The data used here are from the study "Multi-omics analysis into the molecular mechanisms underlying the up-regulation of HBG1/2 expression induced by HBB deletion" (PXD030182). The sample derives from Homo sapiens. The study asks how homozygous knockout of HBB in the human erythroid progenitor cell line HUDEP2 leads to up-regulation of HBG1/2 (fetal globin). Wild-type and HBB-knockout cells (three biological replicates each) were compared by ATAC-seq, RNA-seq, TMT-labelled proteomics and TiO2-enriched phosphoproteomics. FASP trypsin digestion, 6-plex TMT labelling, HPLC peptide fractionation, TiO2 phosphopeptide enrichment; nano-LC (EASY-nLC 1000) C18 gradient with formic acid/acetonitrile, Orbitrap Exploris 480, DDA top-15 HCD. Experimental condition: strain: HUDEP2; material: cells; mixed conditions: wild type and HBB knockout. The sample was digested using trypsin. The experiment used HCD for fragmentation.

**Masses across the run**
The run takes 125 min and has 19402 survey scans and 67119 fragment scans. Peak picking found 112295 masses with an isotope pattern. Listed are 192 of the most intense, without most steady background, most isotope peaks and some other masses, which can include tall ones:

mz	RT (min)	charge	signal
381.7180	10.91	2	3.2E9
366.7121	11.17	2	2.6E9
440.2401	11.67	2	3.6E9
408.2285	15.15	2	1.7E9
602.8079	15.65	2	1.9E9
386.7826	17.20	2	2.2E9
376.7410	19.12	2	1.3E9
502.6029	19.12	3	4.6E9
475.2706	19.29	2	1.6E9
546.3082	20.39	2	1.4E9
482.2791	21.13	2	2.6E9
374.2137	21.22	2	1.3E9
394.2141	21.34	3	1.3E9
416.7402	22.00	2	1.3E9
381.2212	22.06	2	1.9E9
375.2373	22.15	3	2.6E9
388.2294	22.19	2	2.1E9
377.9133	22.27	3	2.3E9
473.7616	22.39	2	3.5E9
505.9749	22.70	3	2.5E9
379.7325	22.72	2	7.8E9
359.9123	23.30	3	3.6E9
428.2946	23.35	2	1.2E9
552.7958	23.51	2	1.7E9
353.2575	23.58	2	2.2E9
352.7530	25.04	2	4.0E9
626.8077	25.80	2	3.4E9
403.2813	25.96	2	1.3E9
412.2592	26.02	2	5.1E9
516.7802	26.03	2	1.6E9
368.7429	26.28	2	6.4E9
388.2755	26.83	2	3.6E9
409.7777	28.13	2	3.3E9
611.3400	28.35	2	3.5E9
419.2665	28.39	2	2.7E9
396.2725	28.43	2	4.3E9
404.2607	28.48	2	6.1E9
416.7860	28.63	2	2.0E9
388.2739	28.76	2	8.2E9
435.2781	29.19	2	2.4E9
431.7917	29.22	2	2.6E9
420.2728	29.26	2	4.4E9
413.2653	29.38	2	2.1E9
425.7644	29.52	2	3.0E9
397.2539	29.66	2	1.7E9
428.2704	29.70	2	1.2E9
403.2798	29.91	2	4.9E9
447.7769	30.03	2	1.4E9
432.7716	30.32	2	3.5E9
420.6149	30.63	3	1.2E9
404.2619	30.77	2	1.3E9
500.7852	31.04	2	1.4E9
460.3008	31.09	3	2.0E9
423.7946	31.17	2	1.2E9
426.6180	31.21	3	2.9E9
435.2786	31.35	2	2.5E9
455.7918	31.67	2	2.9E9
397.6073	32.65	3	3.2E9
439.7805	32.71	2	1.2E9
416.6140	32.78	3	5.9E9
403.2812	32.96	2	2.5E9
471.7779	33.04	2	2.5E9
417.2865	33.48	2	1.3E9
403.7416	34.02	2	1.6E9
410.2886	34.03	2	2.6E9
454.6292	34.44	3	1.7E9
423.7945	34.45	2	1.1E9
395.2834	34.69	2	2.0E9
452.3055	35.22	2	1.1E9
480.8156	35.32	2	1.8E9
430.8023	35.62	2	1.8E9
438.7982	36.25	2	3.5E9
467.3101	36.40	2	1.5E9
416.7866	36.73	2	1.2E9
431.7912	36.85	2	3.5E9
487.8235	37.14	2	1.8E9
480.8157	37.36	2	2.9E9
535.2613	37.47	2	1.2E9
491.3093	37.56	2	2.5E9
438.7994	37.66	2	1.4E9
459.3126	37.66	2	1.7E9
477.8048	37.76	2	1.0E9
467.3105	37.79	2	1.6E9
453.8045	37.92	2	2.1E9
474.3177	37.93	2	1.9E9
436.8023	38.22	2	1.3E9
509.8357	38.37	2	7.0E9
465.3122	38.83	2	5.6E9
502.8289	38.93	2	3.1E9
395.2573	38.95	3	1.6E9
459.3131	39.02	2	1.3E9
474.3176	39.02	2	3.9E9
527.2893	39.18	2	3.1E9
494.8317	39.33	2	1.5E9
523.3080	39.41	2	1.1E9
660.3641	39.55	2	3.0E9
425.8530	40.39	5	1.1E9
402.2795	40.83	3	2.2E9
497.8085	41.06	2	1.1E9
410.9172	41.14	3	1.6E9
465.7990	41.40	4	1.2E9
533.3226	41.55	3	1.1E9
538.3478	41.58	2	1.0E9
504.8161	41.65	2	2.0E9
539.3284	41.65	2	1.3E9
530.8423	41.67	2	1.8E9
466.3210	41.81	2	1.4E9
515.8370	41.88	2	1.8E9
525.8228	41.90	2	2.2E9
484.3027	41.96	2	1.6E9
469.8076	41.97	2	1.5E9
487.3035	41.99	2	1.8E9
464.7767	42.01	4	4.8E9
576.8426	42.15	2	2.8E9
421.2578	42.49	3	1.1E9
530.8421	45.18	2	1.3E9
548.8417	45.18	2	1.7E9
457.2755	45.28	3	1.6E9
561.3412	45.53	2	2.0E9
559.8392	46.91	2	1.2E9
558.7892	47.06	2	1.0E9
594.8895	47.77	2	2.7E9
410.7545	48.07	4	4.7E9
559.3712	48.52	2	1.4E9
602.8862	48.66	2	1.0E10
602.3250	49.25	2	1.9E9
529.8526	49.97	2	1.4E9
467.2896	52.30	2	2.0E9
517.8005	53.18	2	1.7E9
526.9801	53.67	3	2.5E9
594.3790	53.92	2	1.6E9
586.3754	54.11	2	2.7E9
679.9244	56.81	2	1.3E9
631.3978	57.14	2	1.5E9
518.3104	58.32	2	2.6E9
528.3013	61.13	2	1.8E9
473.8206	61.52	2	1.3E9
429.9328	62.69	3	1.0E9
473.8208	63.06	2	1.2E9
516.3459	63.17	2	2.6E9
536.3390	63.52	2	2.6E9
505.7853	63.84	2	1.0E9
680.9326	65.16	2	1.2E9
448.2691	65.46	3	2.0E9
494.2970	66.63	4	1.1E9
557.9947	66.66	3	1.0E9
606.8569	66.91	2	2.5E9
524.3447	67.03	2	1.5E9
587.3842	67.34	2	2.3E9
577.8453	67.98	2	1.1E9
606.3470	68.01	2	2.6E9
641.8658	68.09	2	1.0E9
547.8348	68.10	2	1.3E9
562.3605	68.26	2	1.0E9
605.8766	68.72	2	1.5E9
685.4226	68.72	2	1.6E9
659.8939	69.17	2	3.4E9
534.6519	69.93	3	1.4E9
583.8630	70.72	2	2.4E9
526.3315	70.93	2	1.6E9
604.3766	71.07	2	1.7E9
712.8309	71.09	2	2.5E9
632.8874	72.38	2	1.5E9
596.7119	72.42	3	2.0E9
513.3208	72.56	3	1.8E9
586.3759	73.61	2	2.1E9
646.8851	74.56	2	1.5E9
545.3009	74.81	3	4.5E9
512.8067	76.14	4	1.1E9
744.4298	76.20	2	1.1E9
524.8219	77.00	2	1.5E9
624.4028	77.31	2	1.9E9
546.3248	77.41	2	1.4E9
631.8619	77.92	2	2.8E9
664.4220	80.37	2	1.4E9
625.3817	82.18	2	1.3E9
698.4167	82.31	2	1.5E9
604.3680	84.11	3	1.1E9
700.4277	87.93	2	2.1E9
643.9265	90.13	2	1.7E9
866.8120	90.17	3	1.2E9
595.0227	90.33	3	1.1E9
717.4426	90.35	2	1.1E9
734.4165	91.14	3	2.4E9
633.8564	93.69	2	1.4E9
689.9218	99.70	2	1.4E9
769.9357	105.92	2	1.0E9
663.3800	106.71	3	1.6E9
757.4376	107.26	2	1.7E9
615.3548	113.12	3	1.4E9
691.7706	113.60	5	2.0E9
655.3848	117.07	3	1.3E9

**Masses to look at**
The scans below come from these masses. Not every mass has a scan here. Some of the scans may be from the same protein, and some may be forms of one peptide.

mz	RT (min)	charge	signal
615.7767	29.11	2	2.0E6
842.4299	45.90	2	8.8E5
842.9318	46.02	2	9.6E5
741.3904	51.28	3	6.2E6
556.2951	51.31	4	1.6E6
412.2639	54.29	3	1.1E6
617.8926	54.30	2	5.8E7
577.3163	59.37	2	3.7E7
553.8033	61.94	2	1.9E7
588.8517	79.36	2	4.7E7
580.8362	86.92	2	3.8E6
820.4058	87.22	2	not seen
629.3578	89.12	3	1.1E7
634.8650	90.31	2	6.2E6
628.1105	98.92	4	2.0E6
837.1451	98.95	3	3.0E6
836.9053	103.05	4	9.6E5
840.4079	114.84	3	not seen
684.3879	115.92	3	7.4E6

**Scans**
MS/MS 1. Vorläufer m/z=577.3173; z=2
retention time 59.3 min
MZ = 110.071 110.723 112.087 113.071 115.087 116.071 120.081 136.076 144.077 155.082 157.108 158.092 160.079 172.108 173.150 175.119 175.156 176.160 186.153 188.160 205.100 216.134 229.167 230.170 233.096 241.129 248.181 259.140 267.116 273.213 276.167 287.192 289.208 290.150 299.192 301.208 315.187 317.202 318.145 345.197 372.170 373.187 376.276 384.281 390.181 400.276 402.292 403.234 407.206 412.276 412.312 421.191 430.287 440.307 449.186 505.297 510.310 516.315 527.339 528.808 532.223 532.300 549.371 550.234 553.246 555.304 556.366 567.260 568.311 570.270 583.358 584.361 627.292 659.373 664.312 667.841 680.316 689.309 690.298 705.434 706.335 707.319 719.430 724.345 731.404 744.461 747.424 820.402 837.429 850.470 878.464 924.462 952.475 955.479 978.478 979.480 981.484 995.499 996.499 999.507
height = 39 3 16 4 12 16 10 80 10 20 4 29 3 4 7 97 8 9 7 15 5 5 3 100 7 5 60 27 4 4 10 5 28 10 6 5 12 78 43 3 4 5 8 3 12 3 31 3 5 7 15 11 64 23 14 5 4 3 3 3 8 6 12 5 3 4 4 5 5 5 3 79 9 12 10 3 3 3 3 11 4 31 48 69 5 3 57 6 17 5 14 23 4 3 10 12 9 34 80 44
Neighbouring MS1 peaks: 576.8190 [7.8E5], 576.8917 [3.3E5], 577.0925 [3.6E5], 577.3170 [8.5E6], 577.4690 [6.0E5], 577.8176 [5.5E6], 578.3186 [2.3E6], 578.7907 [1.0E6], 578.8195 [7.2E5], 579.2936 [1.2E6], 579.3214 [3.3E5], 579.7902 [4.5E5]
Candidate: (+229.16)-SLPGYMTR
ID confidence: very high
Other contenders: none close
Fragment annotation:
immonium R-NH3: 112.087
immonium Y: 136.076
int. PG: 155.082
y1-H2O: 157.108
y1-NH3: 158.092
y1: 175.119
int. MT-CO: 205.100
tag ion: 230.170
int. MT: 233.096
y2-NH3: 259.140
y2: 276.167
a1: 289.208
b1: 317.202
int. PGY: 318.145
y3-NH3: 390.181
a2: 402.292
y3: 407.206
b2-H2O: 412.276
b2: 430.287
int. PGYM: 449.186
b3: 527.339
int. PGYMT: 550.234
y4-NH3: 553.246
a4: 556.366
prec-H2O++: 568.311
y4: 570.270
b4: 584.361
y5: 627.292
y6-H2O: 706.335
y6-NH3: 707.319
a5: 719.430
y6: 724.345
b5: 747.424
y7-NH3: 820.402
y7: 837.429
a6: 850.470
b6: 878.464

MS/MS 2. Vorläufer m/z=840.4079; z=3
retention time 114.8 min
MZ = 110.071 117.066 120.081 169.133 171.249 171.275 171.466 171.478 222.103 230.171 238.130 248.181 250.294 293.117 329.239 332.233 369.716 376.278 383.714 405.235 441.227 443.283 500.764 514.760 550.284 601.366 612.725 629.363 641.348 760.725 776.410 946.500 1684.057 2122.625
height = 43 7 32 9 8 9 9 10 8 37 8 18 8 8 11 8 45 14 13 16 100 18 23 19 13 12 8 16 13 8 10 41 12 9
Candidate: (+229.16)-VNWHDFAFFDPVM(+15.99)YESLR with an M+1 precursor
ID confidence: moderate
Other contenders: none close
Fragment annotation:
immonium H: 110.071
immonium F: 120.081
tag ion: 230.171
int. YE: 293.117
b1: 329.239
b4++: 383.714
b5++: 441.227
b2: 443.283
b6++: 514.760
b7++: 550.284
a3: 601.366
b3: 629.363
y8-CH4SO: 946.500

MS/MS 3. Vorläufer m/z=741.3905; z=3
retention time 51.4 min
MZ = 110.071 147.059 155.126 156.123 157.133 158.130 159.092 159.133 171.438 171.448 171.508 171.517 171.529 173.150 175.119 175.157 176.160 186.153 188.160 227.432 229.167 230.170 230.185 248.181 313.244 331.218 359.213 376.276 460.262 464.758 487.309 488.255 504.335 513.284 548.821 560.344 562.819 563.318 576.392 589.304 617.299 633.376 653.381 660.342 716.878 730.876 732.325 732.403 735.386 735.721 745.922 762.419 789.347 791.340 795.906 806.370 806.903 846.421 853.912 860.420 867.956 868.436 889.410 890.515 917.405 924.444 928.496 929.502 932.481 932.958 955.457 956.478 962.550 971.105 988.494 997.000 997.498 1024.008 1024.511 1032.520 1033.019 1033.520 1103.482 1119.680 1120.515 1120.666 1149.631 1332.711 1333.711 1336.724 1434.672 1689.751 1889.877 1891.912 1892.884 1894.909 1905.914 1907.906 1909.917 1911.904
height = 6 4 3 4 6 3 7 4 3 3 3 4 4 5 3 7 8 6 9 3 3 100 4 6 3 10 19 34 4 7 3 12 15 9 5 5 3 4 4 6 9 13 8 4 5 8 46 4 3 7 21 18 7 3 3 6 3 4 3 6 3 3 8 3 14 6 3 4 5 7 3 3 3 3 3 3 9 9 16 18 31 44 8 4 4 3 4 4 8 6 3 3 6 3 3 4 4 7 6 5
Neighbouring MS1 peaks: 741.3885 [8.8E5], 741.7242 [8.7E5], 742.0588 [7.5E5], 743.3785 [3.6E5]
Candidate: (+229.16)-EEEDGQWK(+229.16)EEQK(+229.16)
ID confidence: very high
Other contenders: none close
Fragment annotation:
immonium W: 159.092
tag ion: 230.170
a1: 331.218
b1: 359.213
y1: 376.276
a2: 460.262
y2-NH3: 487.309
b2: 488.255
y2: 504.335
y5++: 560.344
a3: 589.304
b3: 617.299
y3: 633.376
y6++: 653.381
b8++: 730.876
b4: 732.325
prec-H2O+++: 735.386
prec-NH3+++: 735.721
y8++: 745.922
y4: 762.419
b5: 789.347
y10++: 867.956
a6: 889.410
b6: 917.405
y11++: 932.481
b7: 1103.482
y5: 1119.680

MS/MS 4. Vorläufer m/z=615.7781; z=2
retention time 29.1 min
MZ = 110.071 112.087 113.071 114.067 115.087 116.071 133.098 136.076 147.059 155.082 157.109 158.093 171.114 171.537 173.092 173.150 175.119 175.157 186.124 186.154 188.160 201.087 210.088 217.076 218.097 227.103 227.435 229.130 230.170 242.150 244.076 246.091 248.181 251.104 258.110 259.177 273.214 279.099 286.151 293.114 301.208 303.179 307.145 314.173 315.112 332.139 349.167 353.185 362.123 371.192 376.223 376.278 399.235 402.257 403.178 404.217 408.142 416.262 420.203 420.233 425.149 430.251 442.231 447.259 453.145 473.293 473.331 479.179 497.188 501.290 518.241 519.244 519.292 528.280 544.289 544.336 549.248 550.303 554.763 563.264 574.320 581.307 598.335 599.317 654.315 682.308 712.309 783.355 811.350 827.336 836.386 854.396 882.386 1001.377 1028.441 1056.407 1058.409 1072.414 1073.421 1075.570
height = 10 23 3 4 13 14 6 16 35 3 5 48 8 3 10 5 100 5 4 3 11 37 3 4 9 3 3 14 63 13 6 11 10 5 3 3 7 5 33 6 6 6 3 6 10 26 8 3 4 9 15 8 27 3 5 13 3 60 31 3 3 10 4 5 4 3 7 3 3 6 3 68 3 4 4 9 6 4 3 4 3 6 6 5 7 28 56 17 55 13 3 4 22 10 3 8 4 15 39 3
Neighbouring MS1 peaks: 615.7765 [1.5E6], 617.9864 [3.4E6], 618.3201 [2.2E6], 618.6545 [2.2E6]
Candidate: [+229.1629]-C[+71.0371]DYEAC[+71.0371]R
ID confidence: high
Other contenders: none close
Fragment annotation:
immonium R-NH3: 112.087
immonium Y: 136.076
y1-H2O: 157.109
y1-NH3: 158.093
int. EA-CO: 173.092
y1: 175.119
int. EA: 201.087
int. AC[+71.0371]-CO: 218.097
tag ion: 230.170
int. AC[+71.0371]: 246.091
int. DY-CO: 251.104
int. DY: 279.099
int. YE: 293.114
y2-NH3: 332.139
y2: 349.167
a1: 376.223
y3-NH3: 403.178
b1: 404.217
int. DYE: 408.142
y3: 420.203
int. DYEA: 479.179
b2: 519.244
y4: 549.248
a3: 654.315
b3: 682.308
y5: 712.309
a4: 783.355
b4: 811.350
y6: 827.336
a5: 854.396
b5: 882.386

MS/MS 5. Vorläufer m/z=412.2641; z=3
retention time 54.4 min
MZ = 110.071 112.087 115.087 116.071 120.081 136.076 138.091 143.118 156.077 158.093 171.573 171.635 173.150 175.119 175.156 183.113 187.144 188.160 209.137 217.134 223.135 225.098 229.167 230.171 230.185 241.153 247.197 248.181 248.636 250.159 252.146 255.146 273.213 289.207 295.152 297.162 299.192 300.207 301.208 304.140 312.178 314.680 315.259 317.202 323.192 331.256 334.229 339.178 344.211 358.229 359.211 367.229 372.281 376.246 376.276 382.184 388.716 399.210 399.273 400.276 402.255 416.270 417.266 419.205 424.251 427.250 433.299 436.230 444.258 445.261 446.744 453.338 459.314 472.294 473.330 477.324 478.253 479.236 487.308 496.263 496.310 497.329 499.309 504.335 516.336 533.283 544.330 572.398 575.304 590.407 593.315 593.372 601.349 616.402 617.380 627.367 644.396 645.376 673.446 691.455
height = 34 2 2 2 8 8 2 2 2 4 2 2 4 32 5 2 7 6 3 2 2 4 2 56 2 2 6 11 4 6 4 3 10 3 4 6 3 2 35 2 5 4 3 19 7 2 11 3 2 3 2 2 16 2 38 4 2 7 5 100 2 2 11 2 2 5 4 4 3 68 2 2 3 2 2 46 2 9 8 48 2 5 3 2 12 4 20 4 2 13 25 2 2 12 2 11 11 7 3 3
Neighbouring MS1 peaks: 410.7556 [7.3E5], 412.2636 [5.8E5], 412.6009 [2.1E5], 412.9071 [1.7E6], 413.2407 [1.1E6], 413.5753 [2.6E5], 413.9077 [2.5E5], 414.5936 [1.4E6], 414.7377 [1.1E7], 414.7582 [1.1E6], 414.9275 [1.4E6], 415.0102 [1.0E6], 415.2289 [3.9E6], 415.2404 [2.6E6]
Candidate: (+229.16)-SQVTLTK(+229.16)
ID confidence: very high
Other contenders: none close
Fragment annotation:
tag ion: 230.171
a1: 289.207
b1: 317.202
y1: 376.276
a2: 417.266
b2-H2O: 427.250
b2: 445.261
y2-H2O: 459.314
y2: 477.324
a3: 516.336
b3: 544.330
y3-H2O: 572.398
y3: 590.407
a4: 617.380
b4-H2O: 627.367
b4: 645.376
y4-H2O: 673.446
y4: 691.455
Further peaks fit a co-eluting peptide: (+229.16)-AVPFPPSHR (3+), giving y1 175.119, y2 312.178, y3 399.210, b2 400.276, y4 496.263, b3 497.329, y5 593.315, b4 644.396

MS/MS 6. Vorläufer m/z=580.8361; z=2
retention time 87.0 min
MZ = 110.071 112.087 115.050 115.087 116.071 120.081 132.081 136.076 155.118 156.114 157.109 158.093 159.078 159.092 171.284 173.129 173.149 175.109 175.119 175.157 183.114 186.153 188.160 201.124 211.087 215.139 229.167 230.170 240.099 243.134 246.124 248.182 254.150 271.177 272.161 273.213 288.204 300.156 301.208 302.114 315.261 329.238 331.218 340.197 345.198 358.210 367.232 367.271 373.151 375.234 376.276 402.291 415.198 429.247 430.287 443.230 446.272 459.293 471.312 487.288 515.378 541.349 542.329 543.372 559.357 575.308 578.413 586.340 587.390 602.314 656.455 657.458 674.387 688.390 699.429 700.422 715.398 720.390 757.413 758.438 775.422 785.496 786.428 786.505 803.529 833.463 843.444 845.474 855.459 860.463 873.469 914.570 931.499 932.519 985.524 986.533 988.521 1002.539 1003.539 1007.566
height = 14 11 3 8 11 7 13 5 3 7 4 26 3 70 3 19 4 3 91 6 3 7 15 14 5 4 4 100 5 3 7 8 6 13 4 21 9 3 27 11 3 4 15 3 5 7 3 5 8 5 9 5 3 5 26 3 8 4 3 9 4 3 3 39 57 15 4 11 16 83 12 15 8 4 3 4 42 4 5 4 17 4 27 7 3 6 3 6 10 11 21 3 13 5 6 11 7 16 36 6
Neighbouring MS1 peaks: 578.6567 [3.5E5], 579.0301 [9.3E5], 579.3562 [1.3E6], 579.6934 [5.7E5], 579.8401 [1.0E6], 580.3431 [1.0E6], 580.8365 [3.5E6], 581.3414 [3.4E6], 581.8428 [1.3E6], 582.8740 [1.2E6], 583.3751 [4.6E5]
Candidate: (+229.16)-AREEASLR
ID confidence: very high
Other contenders: none close
Fragment annotation:
immonium R-NH3: 112.087
y1-H2O: 157.109
y1-NH3: 158.093
y1: 175.119
tag ion: 230.170
int. ASL-H2O: 254.150
y2-NH3: 271.177
int. ASL: 272.161
a1: 273.213
y2: 288.204
b1: 301.208
y3-NH3: 358.210
y3: 375.234
y4-NH3: 429.247
y4: 446.272
y5: 575.308
b3: 586.340
b4: 715.398
a5: 758.438
b5: 786.428
y7-NH3: 843.444
a6: 845.474
b6-H2O: 855.459
y7: 860.463
b6: 873.469
b7: 986.533

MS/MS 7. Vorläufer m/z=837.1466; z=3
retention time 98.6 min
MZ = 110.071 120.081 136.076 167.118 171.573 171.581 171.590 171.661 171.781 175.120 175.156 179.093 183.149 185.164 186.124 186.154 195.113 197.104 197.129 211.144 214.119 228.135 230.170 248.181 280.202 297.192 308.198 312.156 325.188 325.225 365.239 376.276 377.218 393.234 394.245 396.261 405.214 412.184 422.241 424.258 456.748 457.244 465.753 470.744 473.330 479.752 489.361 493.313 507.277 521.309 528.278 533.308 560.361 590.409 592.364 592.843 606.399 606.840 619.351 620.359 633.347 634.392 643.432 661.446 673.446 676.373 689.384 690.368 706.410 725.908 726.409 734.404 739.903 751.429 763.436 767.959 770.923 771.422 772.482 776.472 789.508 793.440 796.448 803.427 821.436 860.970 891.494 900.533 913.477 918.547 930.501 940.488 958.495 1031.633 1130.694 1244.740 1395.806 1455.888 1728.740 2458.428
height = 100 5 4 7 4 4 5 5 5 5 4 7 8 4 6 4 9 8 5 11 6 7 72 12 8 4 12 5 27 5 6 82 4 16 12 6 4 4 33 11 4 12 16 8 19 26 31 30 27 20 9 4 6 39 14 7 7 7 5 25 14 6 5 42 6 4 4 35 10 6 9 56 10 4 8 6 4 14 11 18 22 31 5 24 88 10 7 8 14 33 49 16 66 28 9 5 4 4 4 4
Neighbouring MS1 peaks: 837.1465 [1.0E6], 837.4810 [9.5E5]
Candidate: (+229.16)-YNLNSHPPLNVLEQATIK(+229.16)
ID confidence: very high
Other contenders: none close
Fragment annotation:
immonium H: 110.071
immonium Y: 136.076
int. PP-CO: 167.118
int. PL-CO: 183.149
int. NV-CO: 186.124
int. PP: 195.113
int. PL: 211.144
int. NV: 214.119
int. NL: 228.135
tag ion: 230.170
int. PPL: 308.198
int. PLN: 325.188
a1: 365.239
y1: 376.276
b1: 393.234
int. PPLN: 422.241
int. PLNV: 424.258
b6-H2O++: 470.744
b6++: 479.752
y2: 489.361
b2: 507.277
int. PPLNV: 521.309
b7++: 528.278
y3: 590.409
a3: 592.364
b3: 620.359
b9++: 633.347
int. PPLNVL: 634.392
y4-H2O: 643.432
y4: 661.446
b10++: 690.368
a4: 706.410
b4: 734.404
b11++: 739.903
y12-NH3++: 767.959
y5-NH3: 772.482
y12++: 776.472
y5: 789.508
a5: 793.440
b12++: 796.448
b5-H2O: 803.427
b5: 821.436
b13++: 860.970
y6-H2O: 900.533
y6: 918.547
a6: 930.501
b6-H2O: 940.488
b6: 958.495
y7: 1031.633
y8: 1130.694
y9: 1244.740

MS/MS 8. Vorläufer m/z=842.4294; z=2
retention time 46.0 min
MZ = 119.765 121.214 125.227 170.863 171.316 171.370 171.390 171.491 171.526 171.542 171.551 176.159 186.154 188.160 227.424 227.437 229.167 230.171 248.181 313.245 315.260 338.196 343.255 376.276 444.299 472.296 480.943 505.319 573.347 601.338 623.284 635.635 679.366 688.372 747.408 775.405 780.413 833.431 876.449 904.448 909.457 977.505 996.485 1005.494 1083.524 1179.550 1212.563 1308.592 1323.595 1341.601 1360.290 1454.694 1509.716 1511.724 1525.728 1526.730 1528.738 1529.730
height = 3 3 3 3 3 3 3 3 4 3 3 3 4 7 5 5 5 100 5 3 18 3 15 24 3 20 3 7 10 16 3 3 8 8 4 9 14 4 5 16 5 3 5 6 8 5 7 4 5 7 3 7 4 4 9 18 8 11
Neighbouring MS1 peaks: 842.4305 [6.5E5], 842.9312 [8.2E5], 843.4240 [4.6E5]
Candidate: [+229.1629]-IEESSETC[+71.0371]EK[+229.1629]
ID confidence: high
Other contenders: none close
Fragment annotation:
tag ion: 230.171
a1: 315.260
b1: 343.255
y1: 376.276
a2: 444.299
b2: 472.296
y2: 505.319
a3: 573.347
b3: 601.338
y3: 679.366
b4: 688.372
a5: 747.408
b5: 775.405
y4: 780.413
prec-H2O++: 833.431
a6: 876.449
b6: 904.448
y5: 909.457
a7: 977.505
y6: 996.485
b7: 1005.494
y7: 1083.524
b8: 1179.550
y8: 1212.563
b9: 1308.592
y9-H2O: 1323.595
y9: 1341.601

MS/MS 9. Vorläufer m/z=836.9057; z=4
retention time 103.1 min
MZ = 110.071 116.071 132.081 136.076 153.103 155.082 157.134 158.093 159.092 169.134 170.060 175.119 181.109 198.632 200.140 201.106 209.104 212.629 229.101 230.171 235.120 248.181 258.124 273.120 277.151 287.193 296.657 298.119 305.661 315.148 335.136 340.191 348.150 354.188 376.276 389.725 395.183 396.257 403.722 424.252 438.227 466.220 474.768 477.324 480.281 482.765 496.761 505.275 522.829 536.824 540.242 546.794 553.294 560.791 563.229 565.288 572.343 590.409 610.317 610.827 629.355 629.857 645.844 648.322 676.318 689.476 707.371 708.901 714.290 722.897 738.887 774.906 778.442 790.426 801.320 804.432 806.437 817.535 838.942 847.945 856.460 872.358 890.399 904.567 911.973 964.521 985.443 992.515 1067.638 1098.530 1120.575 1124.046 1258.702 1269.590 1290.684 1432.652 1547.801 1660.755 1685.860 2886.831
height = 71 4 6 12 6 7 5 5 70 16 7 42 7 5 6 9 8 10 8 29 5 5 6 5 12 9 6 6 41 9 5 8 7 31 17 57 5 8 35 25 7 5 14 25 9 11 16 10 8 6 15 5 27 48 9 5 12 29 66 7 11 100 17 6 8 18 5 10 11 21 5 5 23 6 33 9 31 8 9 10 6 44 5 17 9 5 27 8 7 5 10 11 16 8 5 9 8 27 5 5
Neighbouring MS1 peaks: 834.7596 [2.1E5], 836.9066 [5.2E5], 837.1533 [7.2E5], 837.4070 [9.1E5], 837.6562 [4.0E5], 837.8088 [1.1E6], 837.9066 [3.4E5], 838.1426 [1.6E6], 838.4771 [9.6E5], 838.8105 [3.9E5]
Candidate: [+229.1629]-GHEGPVWQVAWAHPMYGNILASC[+71.0371]SYDR
ID confidence: high
Other contenders: none close
Fragment annotation:
immonium H: 110.071
immonium Y: 136.076
int. GP: 155.082
y1-NH3: 158.093
immonium W: 159.092
y1: 175.119
int. AH-CO: 181.109
int. PM-CO: 201.106
int. AH: 209.104
b2++: 212.629
int. PM: 229.101
tag ion: 230.171
int. HP: 235.120
int. AW: 258.124
y2-NH3: 273.120
b3++: 277.151
b1: 287.193
b4-H2O++: 296.657
b4++: 305.661
int. WQ: 315.148
int. YGN: 335.136
b5++: 354.188
int. WAH: 395.183
a2: 396.257
b6++: 403.722
b2: 424.252
int. AWAH: 466.220
b7++: 496.761
y4: 540.242
b3: 553.294
b8++: 560.791
int. PMYGN: 563.229
b4: 610.317
b10++: 645.844
int. PMYGNI: 676.318
b5: 707.371
y5: 714.290
b11++: 738.887
a6: 778.442
y6: 801.320
b6: 806.437
y7: 872.358
y15-H2O++: 890.399
a7: 964.521
y8: 985.443
b7: 992.515
y9: 1098.530
b8: 1120.575
b18++: 1124.046
y11: 1269.590
b10: 1290.684
y12: 1432.652
b12: 1547.801
y14: 1660.755
Further peaks fit a co-eluting peptide: (+229.16)-K(+229.16)EENLADWYSQVITK(+229.16) (3+), giving y1 376.276, y2 477.324, y3 590.409, y4 689.476, y5 817.535, y6 904.567, y7 1067.638, b7 1258.702

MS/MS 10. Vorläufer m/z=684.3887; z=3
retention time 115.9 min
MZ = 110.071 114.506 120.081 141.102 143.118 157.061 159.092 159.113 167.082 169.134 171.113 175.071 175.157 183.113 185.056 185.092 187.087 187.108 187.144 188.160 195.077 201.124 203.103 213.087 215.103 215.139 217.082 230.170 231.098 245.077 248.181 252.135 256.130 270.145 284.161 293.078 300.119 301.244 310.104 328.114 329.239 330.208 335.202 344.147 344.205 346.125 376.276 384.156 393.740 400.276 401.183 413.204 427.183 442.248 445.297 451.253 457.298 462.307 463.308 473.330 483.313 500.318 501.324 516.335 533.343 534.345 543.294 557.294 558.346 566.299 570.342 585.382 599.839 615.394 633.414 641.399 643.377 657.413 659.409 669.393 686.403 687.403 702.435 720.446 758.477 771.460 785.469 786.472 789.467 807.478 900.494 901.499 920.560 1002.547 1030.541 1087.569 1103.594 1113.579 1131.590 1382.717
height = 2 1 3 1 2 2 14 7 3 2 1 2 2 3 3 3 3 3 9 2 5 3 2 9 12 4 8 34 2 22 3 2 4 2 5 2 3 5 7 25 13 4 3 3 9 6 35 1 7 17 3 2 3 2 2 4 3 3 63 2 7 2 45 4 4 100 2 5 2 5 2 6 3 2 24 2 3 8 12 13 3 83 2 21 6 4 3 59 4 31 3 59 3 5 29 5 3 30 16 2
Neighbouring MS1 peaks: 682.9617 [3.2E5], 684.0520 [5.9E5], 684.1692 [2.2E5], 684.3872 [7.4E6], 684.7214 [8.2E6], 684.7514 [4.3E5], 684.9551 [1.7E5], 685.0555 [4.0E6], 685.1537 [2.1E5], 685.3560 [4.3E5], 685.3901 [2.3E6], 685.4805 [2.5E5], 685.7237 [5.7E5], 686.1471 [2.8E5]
Candidate: (+229.16)-VATWVDETLSSVASK(+229.16)
ID confidence: very high
Other contenders: none close
Fragment annotation:
int. VA-CO: 143.118
int. SS-H2O: 157.061
immonium W: 159.092
int. SV-CO: 159.113
int. VA: 171.113
int. SS: 175.071
int. LS-H2O: 183.113
int. SV: 187.108
int. TL-CO: 187.144
int. LS: 201.124
int. ET-CO: 203.103
int. ET-H2O: 213.087
int. VD: 215.103
int. TL: 215.139
int. DE-CO: 217.082
tag ion: 230.170
int. ET: 231.098
int. DE: 245.077
a1: 301.244
int. DET-H2O: 328.114
b1: 329.239
int. VDE: 344.147
int. DET: 346.125
y1: 376.276
b2: 400.276
int. WVD: 401.183
y2-H2O: 445.297
y2: 463.308
a3: 473.330
b3-H2O: 483.313
b3: 501.324
y3-H2O: 516.335
y3: 534.345
y4: 633.414
a4: 659.409
b4-H2O: 669.393
b4: 687.403
y5-H2O: 702.435
y5: 720.446
a5: 758.477
b5: 786.472
y6-H2O: 789.467
y6: 807.478
b6: 901.499
y7: 920.560
a7: 1002.547
b7: 1030.541
a8: 1103.594
b8-H2O: 1113.579
b8: 1131.590

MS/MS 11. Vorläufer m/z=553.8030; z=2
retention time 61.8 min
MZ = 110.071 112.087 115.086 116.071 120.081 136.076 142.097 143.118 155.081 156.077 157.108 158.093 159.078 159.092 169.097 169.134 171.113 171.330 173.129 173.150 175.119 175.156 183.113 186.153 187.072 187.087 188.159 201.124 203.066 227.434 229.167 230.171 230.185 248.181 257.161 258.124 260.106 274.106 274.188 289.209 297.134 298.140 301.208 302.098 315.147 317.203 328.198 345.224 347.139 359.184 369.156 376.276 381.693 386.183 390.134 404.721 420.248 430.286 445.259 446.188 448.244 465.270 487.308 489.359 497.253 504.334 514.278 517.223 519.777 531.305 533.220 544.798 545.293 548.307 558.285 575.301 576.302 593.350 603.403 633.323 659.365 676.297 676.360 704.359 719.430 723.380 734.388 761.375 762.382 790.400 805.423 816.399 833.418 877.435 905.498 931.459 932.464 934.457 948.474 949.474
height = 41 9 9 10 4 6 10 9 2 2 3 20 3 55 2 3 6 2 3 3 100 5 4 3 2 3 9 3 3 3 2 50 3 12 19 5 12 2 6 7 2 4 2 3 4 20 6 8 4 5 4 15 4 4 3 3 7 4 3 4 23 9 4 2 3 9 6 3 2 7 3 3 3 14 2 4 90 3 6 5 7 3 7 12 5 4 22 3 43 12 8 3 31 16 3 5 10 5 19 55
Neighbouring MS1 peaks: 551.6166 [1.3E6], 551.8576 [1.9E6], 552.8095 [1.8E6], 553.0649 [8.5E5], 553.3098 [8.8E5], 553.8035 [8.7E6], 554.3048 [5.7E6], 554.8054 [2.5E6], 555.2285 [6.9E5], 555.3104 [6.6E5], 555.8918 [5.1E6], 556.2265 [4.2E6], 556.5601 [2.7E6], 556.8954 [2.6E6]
Candidate: (+229.16)-SMQWAVR
ID confidence: very high
Other contenders: none close
Fragment annotation:
immonium R-NH3: 112.087
int. AV-CO: 143.118
y1-H2O: 157.108
y1-NH3: 158.093
immonium W: 159.092
int. AV: 171.113
y1: 175.119
tag ion: 230.171
y2-NH3: 257.161
int. WA: 258.124
int. MQ: 260.106
y2: 274.188
a1: 289.209
int. QW: 315.147
b1: 317.203
y3-NH3: 328.198
y3: 345.224
int. QWA: 386.183
a2: 420.248
int. MQW: 446.188
b2: 448.244
y4-NH3: 514.278
int. MQWA: 517.223
y4: 531.305
prec-H2O++: 544.798
prec-NH3++: 545.293
a3: 548.307
b3: 576.302
y5: 659.365
a4: 734.388
b4: 762.382
y6: 790.400
a5: 805.423
b5-NH3: 816.399
b5: 833.418

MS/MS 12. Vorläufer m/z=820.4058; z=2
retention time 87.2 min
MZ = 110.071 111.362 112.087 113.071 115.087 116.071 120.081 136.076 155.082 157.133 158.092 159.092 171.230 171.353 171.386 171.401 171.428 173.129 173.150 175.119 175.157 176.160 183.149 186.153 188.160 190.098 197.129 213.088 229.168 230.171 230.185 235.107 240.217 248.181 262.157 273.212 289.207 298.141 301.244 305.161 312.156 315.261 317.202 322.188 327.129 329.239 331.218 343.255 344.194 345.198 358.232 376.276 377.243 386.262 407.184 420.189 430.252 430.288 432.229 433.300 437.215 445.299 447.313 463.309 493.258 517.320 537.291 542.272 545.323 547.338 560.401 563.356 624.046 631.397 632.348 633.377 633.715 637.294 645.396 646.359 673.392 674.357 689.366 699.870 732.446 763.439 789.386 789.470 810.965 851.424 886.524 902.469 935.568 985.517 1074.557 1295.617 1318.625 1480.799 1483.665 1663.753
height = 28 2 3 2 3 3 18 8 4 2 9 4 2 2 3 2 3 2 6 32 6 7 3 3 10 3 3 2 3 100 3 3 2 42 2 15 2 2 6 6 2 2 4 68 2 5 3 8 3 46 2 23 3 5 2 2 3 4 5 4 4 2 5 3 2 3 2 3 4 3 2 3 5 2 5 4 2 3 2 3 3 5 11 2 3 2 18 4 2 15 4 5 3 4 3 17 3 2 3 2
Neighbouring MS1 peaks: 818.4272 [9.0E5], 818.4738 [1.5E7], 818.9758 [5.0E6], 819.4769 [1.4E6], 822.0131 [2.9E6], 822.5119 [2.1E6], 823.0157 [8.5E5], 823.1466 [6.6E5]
Candidate: (+229.16)-N(+0.98)SLEDLTAEDFR
ID confidence: very high
Other contenders: none close
Fragment annotation:
immonium R-NH3: 112.087
immonium F: 120.081
y1-NH3: 158.092
y1: 175.119
tag ion: 230.171
y2-NH3: 305.161
a1: 317.202
y2: 322.188
b1: 345.198
y3-NH3: 420.189
b2: 432.229
y3: 437.215
a3: 517.320
y5: 637.294
a4: 646.359
b4: 674.357
b5: 789.386
y7: 851.424
b6: 902.469
b8: 1074.557
y11: 1295.617
b10: 1318.625

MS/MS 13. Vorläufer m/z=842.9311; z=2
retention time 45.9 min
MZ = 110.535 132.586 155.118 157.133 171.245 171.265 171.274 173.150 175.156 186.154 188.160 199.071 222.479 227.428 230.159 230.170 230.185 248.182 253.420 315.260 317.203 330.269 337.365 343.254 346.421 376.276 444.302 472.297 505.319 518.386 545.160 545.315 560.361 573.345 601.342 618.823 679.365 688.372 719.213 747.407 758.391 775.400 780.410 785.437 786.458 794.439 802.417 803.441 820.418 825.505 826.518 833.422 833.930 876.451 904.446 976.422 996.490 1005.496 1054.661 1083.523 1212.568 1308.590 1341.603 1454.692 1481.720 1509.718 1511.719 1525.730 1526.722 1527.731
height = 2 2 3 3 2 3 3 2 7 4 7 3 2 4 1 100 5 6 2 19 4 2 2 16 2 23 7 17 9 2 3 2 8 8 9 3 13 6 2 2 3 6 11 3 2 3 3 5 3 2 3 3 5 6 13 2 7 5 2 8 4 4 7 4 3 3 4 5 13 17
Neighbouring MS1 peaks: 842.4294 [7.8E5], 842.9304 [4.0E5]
Candidate: [+229.1629]-IEESSETC[+71.0371]EK[+229.1629] with an M+1 precursor
ID confidence: high
Other contenders: none close
Fragment annotation:
tag ion: 230.170
a1: 315.260
b1: 343.254
y1: 376.276
a2: 444.302
b2: 472.297
y2: 505.319
a3: 573.345
b3: 601.342
y3: 679.365
b4: 688.372
a5: 747.407
b5: 775.400
y4: 780.410
prec-H2O++: 833.422
prec-H2O++ 13C: 833.930
a6: 876.451
b6: 904.446
y6: 996.490
b7: 1005.496
y7: 1083.523
y8: 1212.568
b9: 1308.590
y9: 1341.603

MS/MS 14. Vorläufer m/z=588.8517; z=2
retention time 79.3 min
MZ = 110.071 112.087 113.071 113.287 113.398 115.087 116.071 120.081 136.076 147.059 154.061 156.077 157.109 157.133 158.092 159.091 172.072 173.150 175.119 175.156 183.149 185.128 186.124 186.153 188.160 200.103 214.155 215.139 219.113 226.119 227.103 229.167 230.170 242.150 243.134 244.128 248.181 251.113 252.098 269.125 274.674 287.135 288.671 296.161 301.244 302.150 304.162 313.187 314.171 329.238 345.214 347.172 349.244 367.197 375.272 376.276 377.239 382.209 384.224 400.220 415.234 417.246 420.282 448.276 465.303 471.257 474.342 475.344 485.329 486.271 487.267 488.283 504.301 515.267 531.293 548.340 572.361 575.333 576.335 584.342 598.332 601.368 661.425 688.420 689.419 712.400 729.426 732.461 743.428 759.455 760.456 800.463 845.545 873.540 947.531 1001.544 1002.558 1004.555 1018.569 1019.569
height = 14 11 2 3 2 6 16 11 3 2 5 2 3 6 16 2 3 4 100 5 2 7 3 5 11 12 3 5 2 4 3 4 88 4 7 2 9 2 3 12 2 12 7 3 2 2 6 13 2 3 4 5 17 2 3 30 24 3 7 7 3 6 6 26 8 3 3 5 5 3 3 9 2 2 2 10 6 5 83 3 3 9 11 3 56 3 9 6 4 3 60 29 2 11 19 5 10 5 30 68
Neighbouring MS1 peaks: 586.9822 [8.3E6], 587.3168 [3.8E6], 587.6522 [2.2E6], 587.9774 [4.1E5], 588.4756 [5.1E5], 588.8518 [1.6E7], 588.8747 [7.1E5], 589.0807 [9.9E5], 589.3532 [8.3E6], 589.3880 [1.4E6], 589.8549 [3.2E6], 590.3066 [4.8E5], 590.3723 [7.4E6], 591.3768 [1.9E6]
Candidate: (+229.16)-FAQLALER
ID confidence: very high
Other contenders: none close
Fragment annotation:
immonium R-NH3: 112.087
immonium F: 120.081
y1-H2O: 157.109
int. LA-CO: 157.133
y1-NH3: 158.092
y1: 175.119
int. LA: 185.128
int. AQ: 200.103
int. QL-CO: 214.155
int. LE-CO: 215.139
tag ion: 230.170
int. QL: 242.150
int. LE: 243.134
y2-NH3: 287.135
int. ALE-H2O: 296.161
y2: 304.162
int. AQL: 313.187
int. ALE: 314.171
a1: 349.244
b1: 377.239
int. AQLA: 384.224
y3-NH3: 400.220
y3: 417.246
a2: 420.282
b2: 448.276
y4-NH3: 471.257
y4: 488.283
a3: 548.340
b3: 576.335
y5-NH3: 584.342
y5: 601.368
a4: 661.425
b4: 689.419
y6-NH3: 712.400
y6: 729.426
a5: 732.461
b5-NH3: 743.428
b5: 760.456
y7: 800.463
a6: 845.545
b6: 873.540

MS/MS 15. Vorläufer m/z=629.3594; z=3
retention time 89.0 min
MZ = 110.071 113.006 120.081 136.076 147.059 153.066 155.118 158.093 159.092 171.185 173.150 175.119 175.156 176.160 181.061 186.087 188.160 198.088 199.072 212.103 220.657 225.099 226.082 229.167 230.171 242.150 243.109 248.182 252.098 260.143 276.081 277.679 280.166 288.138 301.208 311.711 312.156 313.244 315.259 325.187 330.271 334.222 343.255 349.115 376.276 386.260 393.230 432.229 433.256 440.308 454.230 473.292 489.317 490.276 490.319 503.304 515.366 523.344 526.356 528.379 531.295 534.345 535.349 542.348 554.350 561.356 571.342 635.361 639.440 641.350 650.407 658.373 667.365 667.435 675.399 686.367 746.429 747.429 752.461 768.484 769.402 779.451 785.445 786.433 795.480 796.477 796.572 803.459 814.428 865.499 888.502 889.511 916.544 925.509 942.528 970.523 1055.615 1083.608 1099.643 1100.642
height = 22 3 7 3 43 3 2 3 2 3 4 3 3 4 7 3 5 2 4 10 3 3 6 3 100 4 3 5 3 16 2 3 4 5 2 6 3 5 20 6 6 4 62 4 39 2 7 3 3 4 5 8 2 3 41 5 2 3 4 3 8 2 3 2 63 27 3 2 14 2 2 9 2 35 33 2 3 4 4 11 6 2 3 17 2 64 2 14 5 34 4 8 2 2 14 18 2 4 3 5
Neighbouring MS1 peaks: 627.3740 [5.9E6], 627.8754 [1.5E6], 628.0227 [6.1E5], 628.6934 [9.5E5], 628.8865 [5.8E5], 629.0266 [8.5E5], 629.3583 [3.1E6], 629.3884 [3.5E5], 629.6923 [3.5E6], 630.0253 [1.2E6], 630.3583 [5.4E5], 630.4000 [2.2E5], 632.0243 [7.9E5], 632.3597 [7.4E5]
Candidate: [+229.1629]-LPNLEC[+71.0371]IQNANK[+229.1629]
ID confidence: high
Other contenders: none close
Fragment annotation:
int. NA-CO: 158.093
int. NA: 186.087
int. PN: 212.103
tag ion: 230.171
int. IQ: 242.150
int. QN: 243.109
int. C[+71.0371]I-CO: 260.143
int. C[+71.0371]I: 288.138
a1: 315.259
int. PNL: 325.187
b1: 343.255
y1: 376.276
b2: 440.308
int. PNLE: 454.230
y2-NH3: 473.292
y2: 490.319
a3: 526.356
b3: 554.350
y3: 561.356
a4: 639.440
b4-NH3: 650.407
y4-NH3: 658.373
b4: 667.435
y4: 675.399
a5: 768.484
b5-NH3: 779.451
y5-NH3: 786.433
b5: 796.477
y5: 803.459
y6: 916.544
a6: 942.528
b6: 970.523
a7: 1055.615
b7: 1083.608

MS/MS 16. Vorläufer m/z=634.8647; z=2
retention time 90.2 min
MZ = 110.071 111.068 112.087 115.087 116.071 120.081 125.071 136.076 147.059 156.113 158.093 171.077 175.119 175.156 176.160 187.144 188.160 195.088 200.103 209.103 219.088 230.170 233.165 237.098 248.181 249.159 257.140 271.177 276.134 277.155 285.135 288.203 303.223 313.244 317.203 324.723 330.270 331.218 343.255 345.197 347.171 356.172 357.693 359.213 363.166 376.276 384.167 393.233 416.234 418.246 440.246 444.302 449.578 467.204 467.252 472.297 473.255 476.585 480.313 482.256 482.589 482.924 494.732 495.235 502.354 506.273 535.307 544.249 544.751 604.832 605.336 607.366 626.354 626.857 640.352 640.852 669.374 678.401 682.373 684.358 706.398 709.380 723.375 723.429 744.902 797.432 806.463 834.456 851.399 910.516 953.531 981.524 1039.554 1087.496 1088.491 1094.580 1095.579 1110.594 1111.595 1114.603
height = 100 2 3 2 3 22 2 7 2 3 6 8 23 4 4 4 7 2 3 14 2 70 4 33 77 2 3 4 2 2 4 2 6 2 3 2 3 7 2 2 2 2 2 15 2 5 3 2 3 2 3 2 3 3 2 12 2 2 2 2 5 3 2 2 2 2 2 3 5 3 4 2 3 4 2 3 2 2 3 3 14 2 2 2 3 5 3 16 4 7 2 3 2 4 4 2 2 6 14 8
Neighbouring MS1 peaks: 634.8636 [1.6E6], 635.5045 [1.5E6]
Candidate: (+229.16)-ELYAQFLR
ID confidence: high
Other contenders: none close
Fragment annotation:
immonium R-NH3: 112.087
immonium F: 120.081
immonium Y: 136.076
y1-NH3: 158.093
y1: 175.119
tag ion: 230.170
y2-NH3: 271.177
y2: 288.203
a1: 331.218
int. AQF: 347.171
b1: 359.213
int. YAQ: 363.166
y3-NH3: 418.246
a2: 444.302
b2: 472.297
a3: 607.366
prec-NH3++: 626.354
prec-NH3++ 13C: 626.857
a4: 678.401
b4: 706.398
y6: 797.432
a5: 806.463
b5: 834.456
y7: 910.516
a6: 953.531
b6: 981.524

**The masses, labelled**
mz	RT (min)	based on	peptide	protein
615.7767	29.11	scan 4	[+229.1629]-C[+71.0371]DYEAC[+71.0371]R	UBR5
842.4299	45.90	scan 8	[+229.1629]-IEESSETC[+71.0371]EK[+229.1629]	FER
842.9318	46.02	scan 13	[+229.1629]-IEESSETC[+71.0371]EK[+229.1629] with an M+1 precursor	FER
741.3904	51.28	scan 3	(+229.16)-EEEDGQWK(+229.16)EEQK(+229.16)	SEC13
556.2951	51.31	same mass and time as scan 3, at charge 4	(+229.16)-EEEDGQWK(+229.16)EEQK(+229.16)	SEC13
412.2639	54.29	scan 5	(+229.16)-SQVTLTK(+229.16)	SON
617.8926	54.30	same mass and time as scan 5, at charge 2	(+229.16)-SQVTLTK(+229.16)	SON
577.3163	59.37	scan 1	(+229.16)-SLPGYMTR	IDH3B
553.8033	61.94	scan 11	(+229.16)-SMQWAVR	UBR5
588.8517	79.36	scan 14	(+229.16)-FAQLALER	UBR5
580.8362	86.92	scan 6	(+229.16)-AREEASLR	UBR5
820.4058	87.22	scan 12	(+229.16)-N(+0.98)SLEDLTAEDFR	UBR5
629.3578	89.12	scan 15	[+229.1629]-LPNLEC[+71.0371]IQNANK[+229.1629]	UBR5
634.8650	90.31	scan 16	(+229.16)-ELYAQFLR	TBC1D13
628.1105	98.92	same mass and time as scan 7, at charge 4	(+229.16)-YNLNSHPPLNVLEQATIK(+229.16)	UBR5
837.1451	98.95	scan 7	(+229.16)-YNLNSHPPLNVLEQATIK(+229.16)	UBR5
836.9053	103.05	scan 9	[+229.1629]-GHEGPVWQVAWAHPMYGNILASC[+71.0371]SYDR	SEC13
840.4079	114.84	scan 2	(+229.16)-VNWHDFAFFDPVM(+15.99)YESLR with an M+1 precursor (uncertain)	UBR5, if the peptide is right
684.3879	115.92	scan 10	(+229.16)-VATWVDETLSSVASK(+229.16)	UBR5

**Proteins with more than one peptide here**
- Scans 3 and 9: 2 peptides of Protein SEC13 homolog (SEC13, P55735). These scans cover residues 55-81 and 196-207 of its 322 residues.
- Scans 4, 6, 7, 10, 11, 12, 14 and 15: 8 peptides of E3 ubiquitin-protein ligase UBR5 (UBR5, O95071). These scans cover residues 32-49, 443-457, 883-889, 1324-1331, 1713-1719, 1886-1893, 2309-2320 and 2665-2676 of its 2799 residues. Scan 2 may belong here too.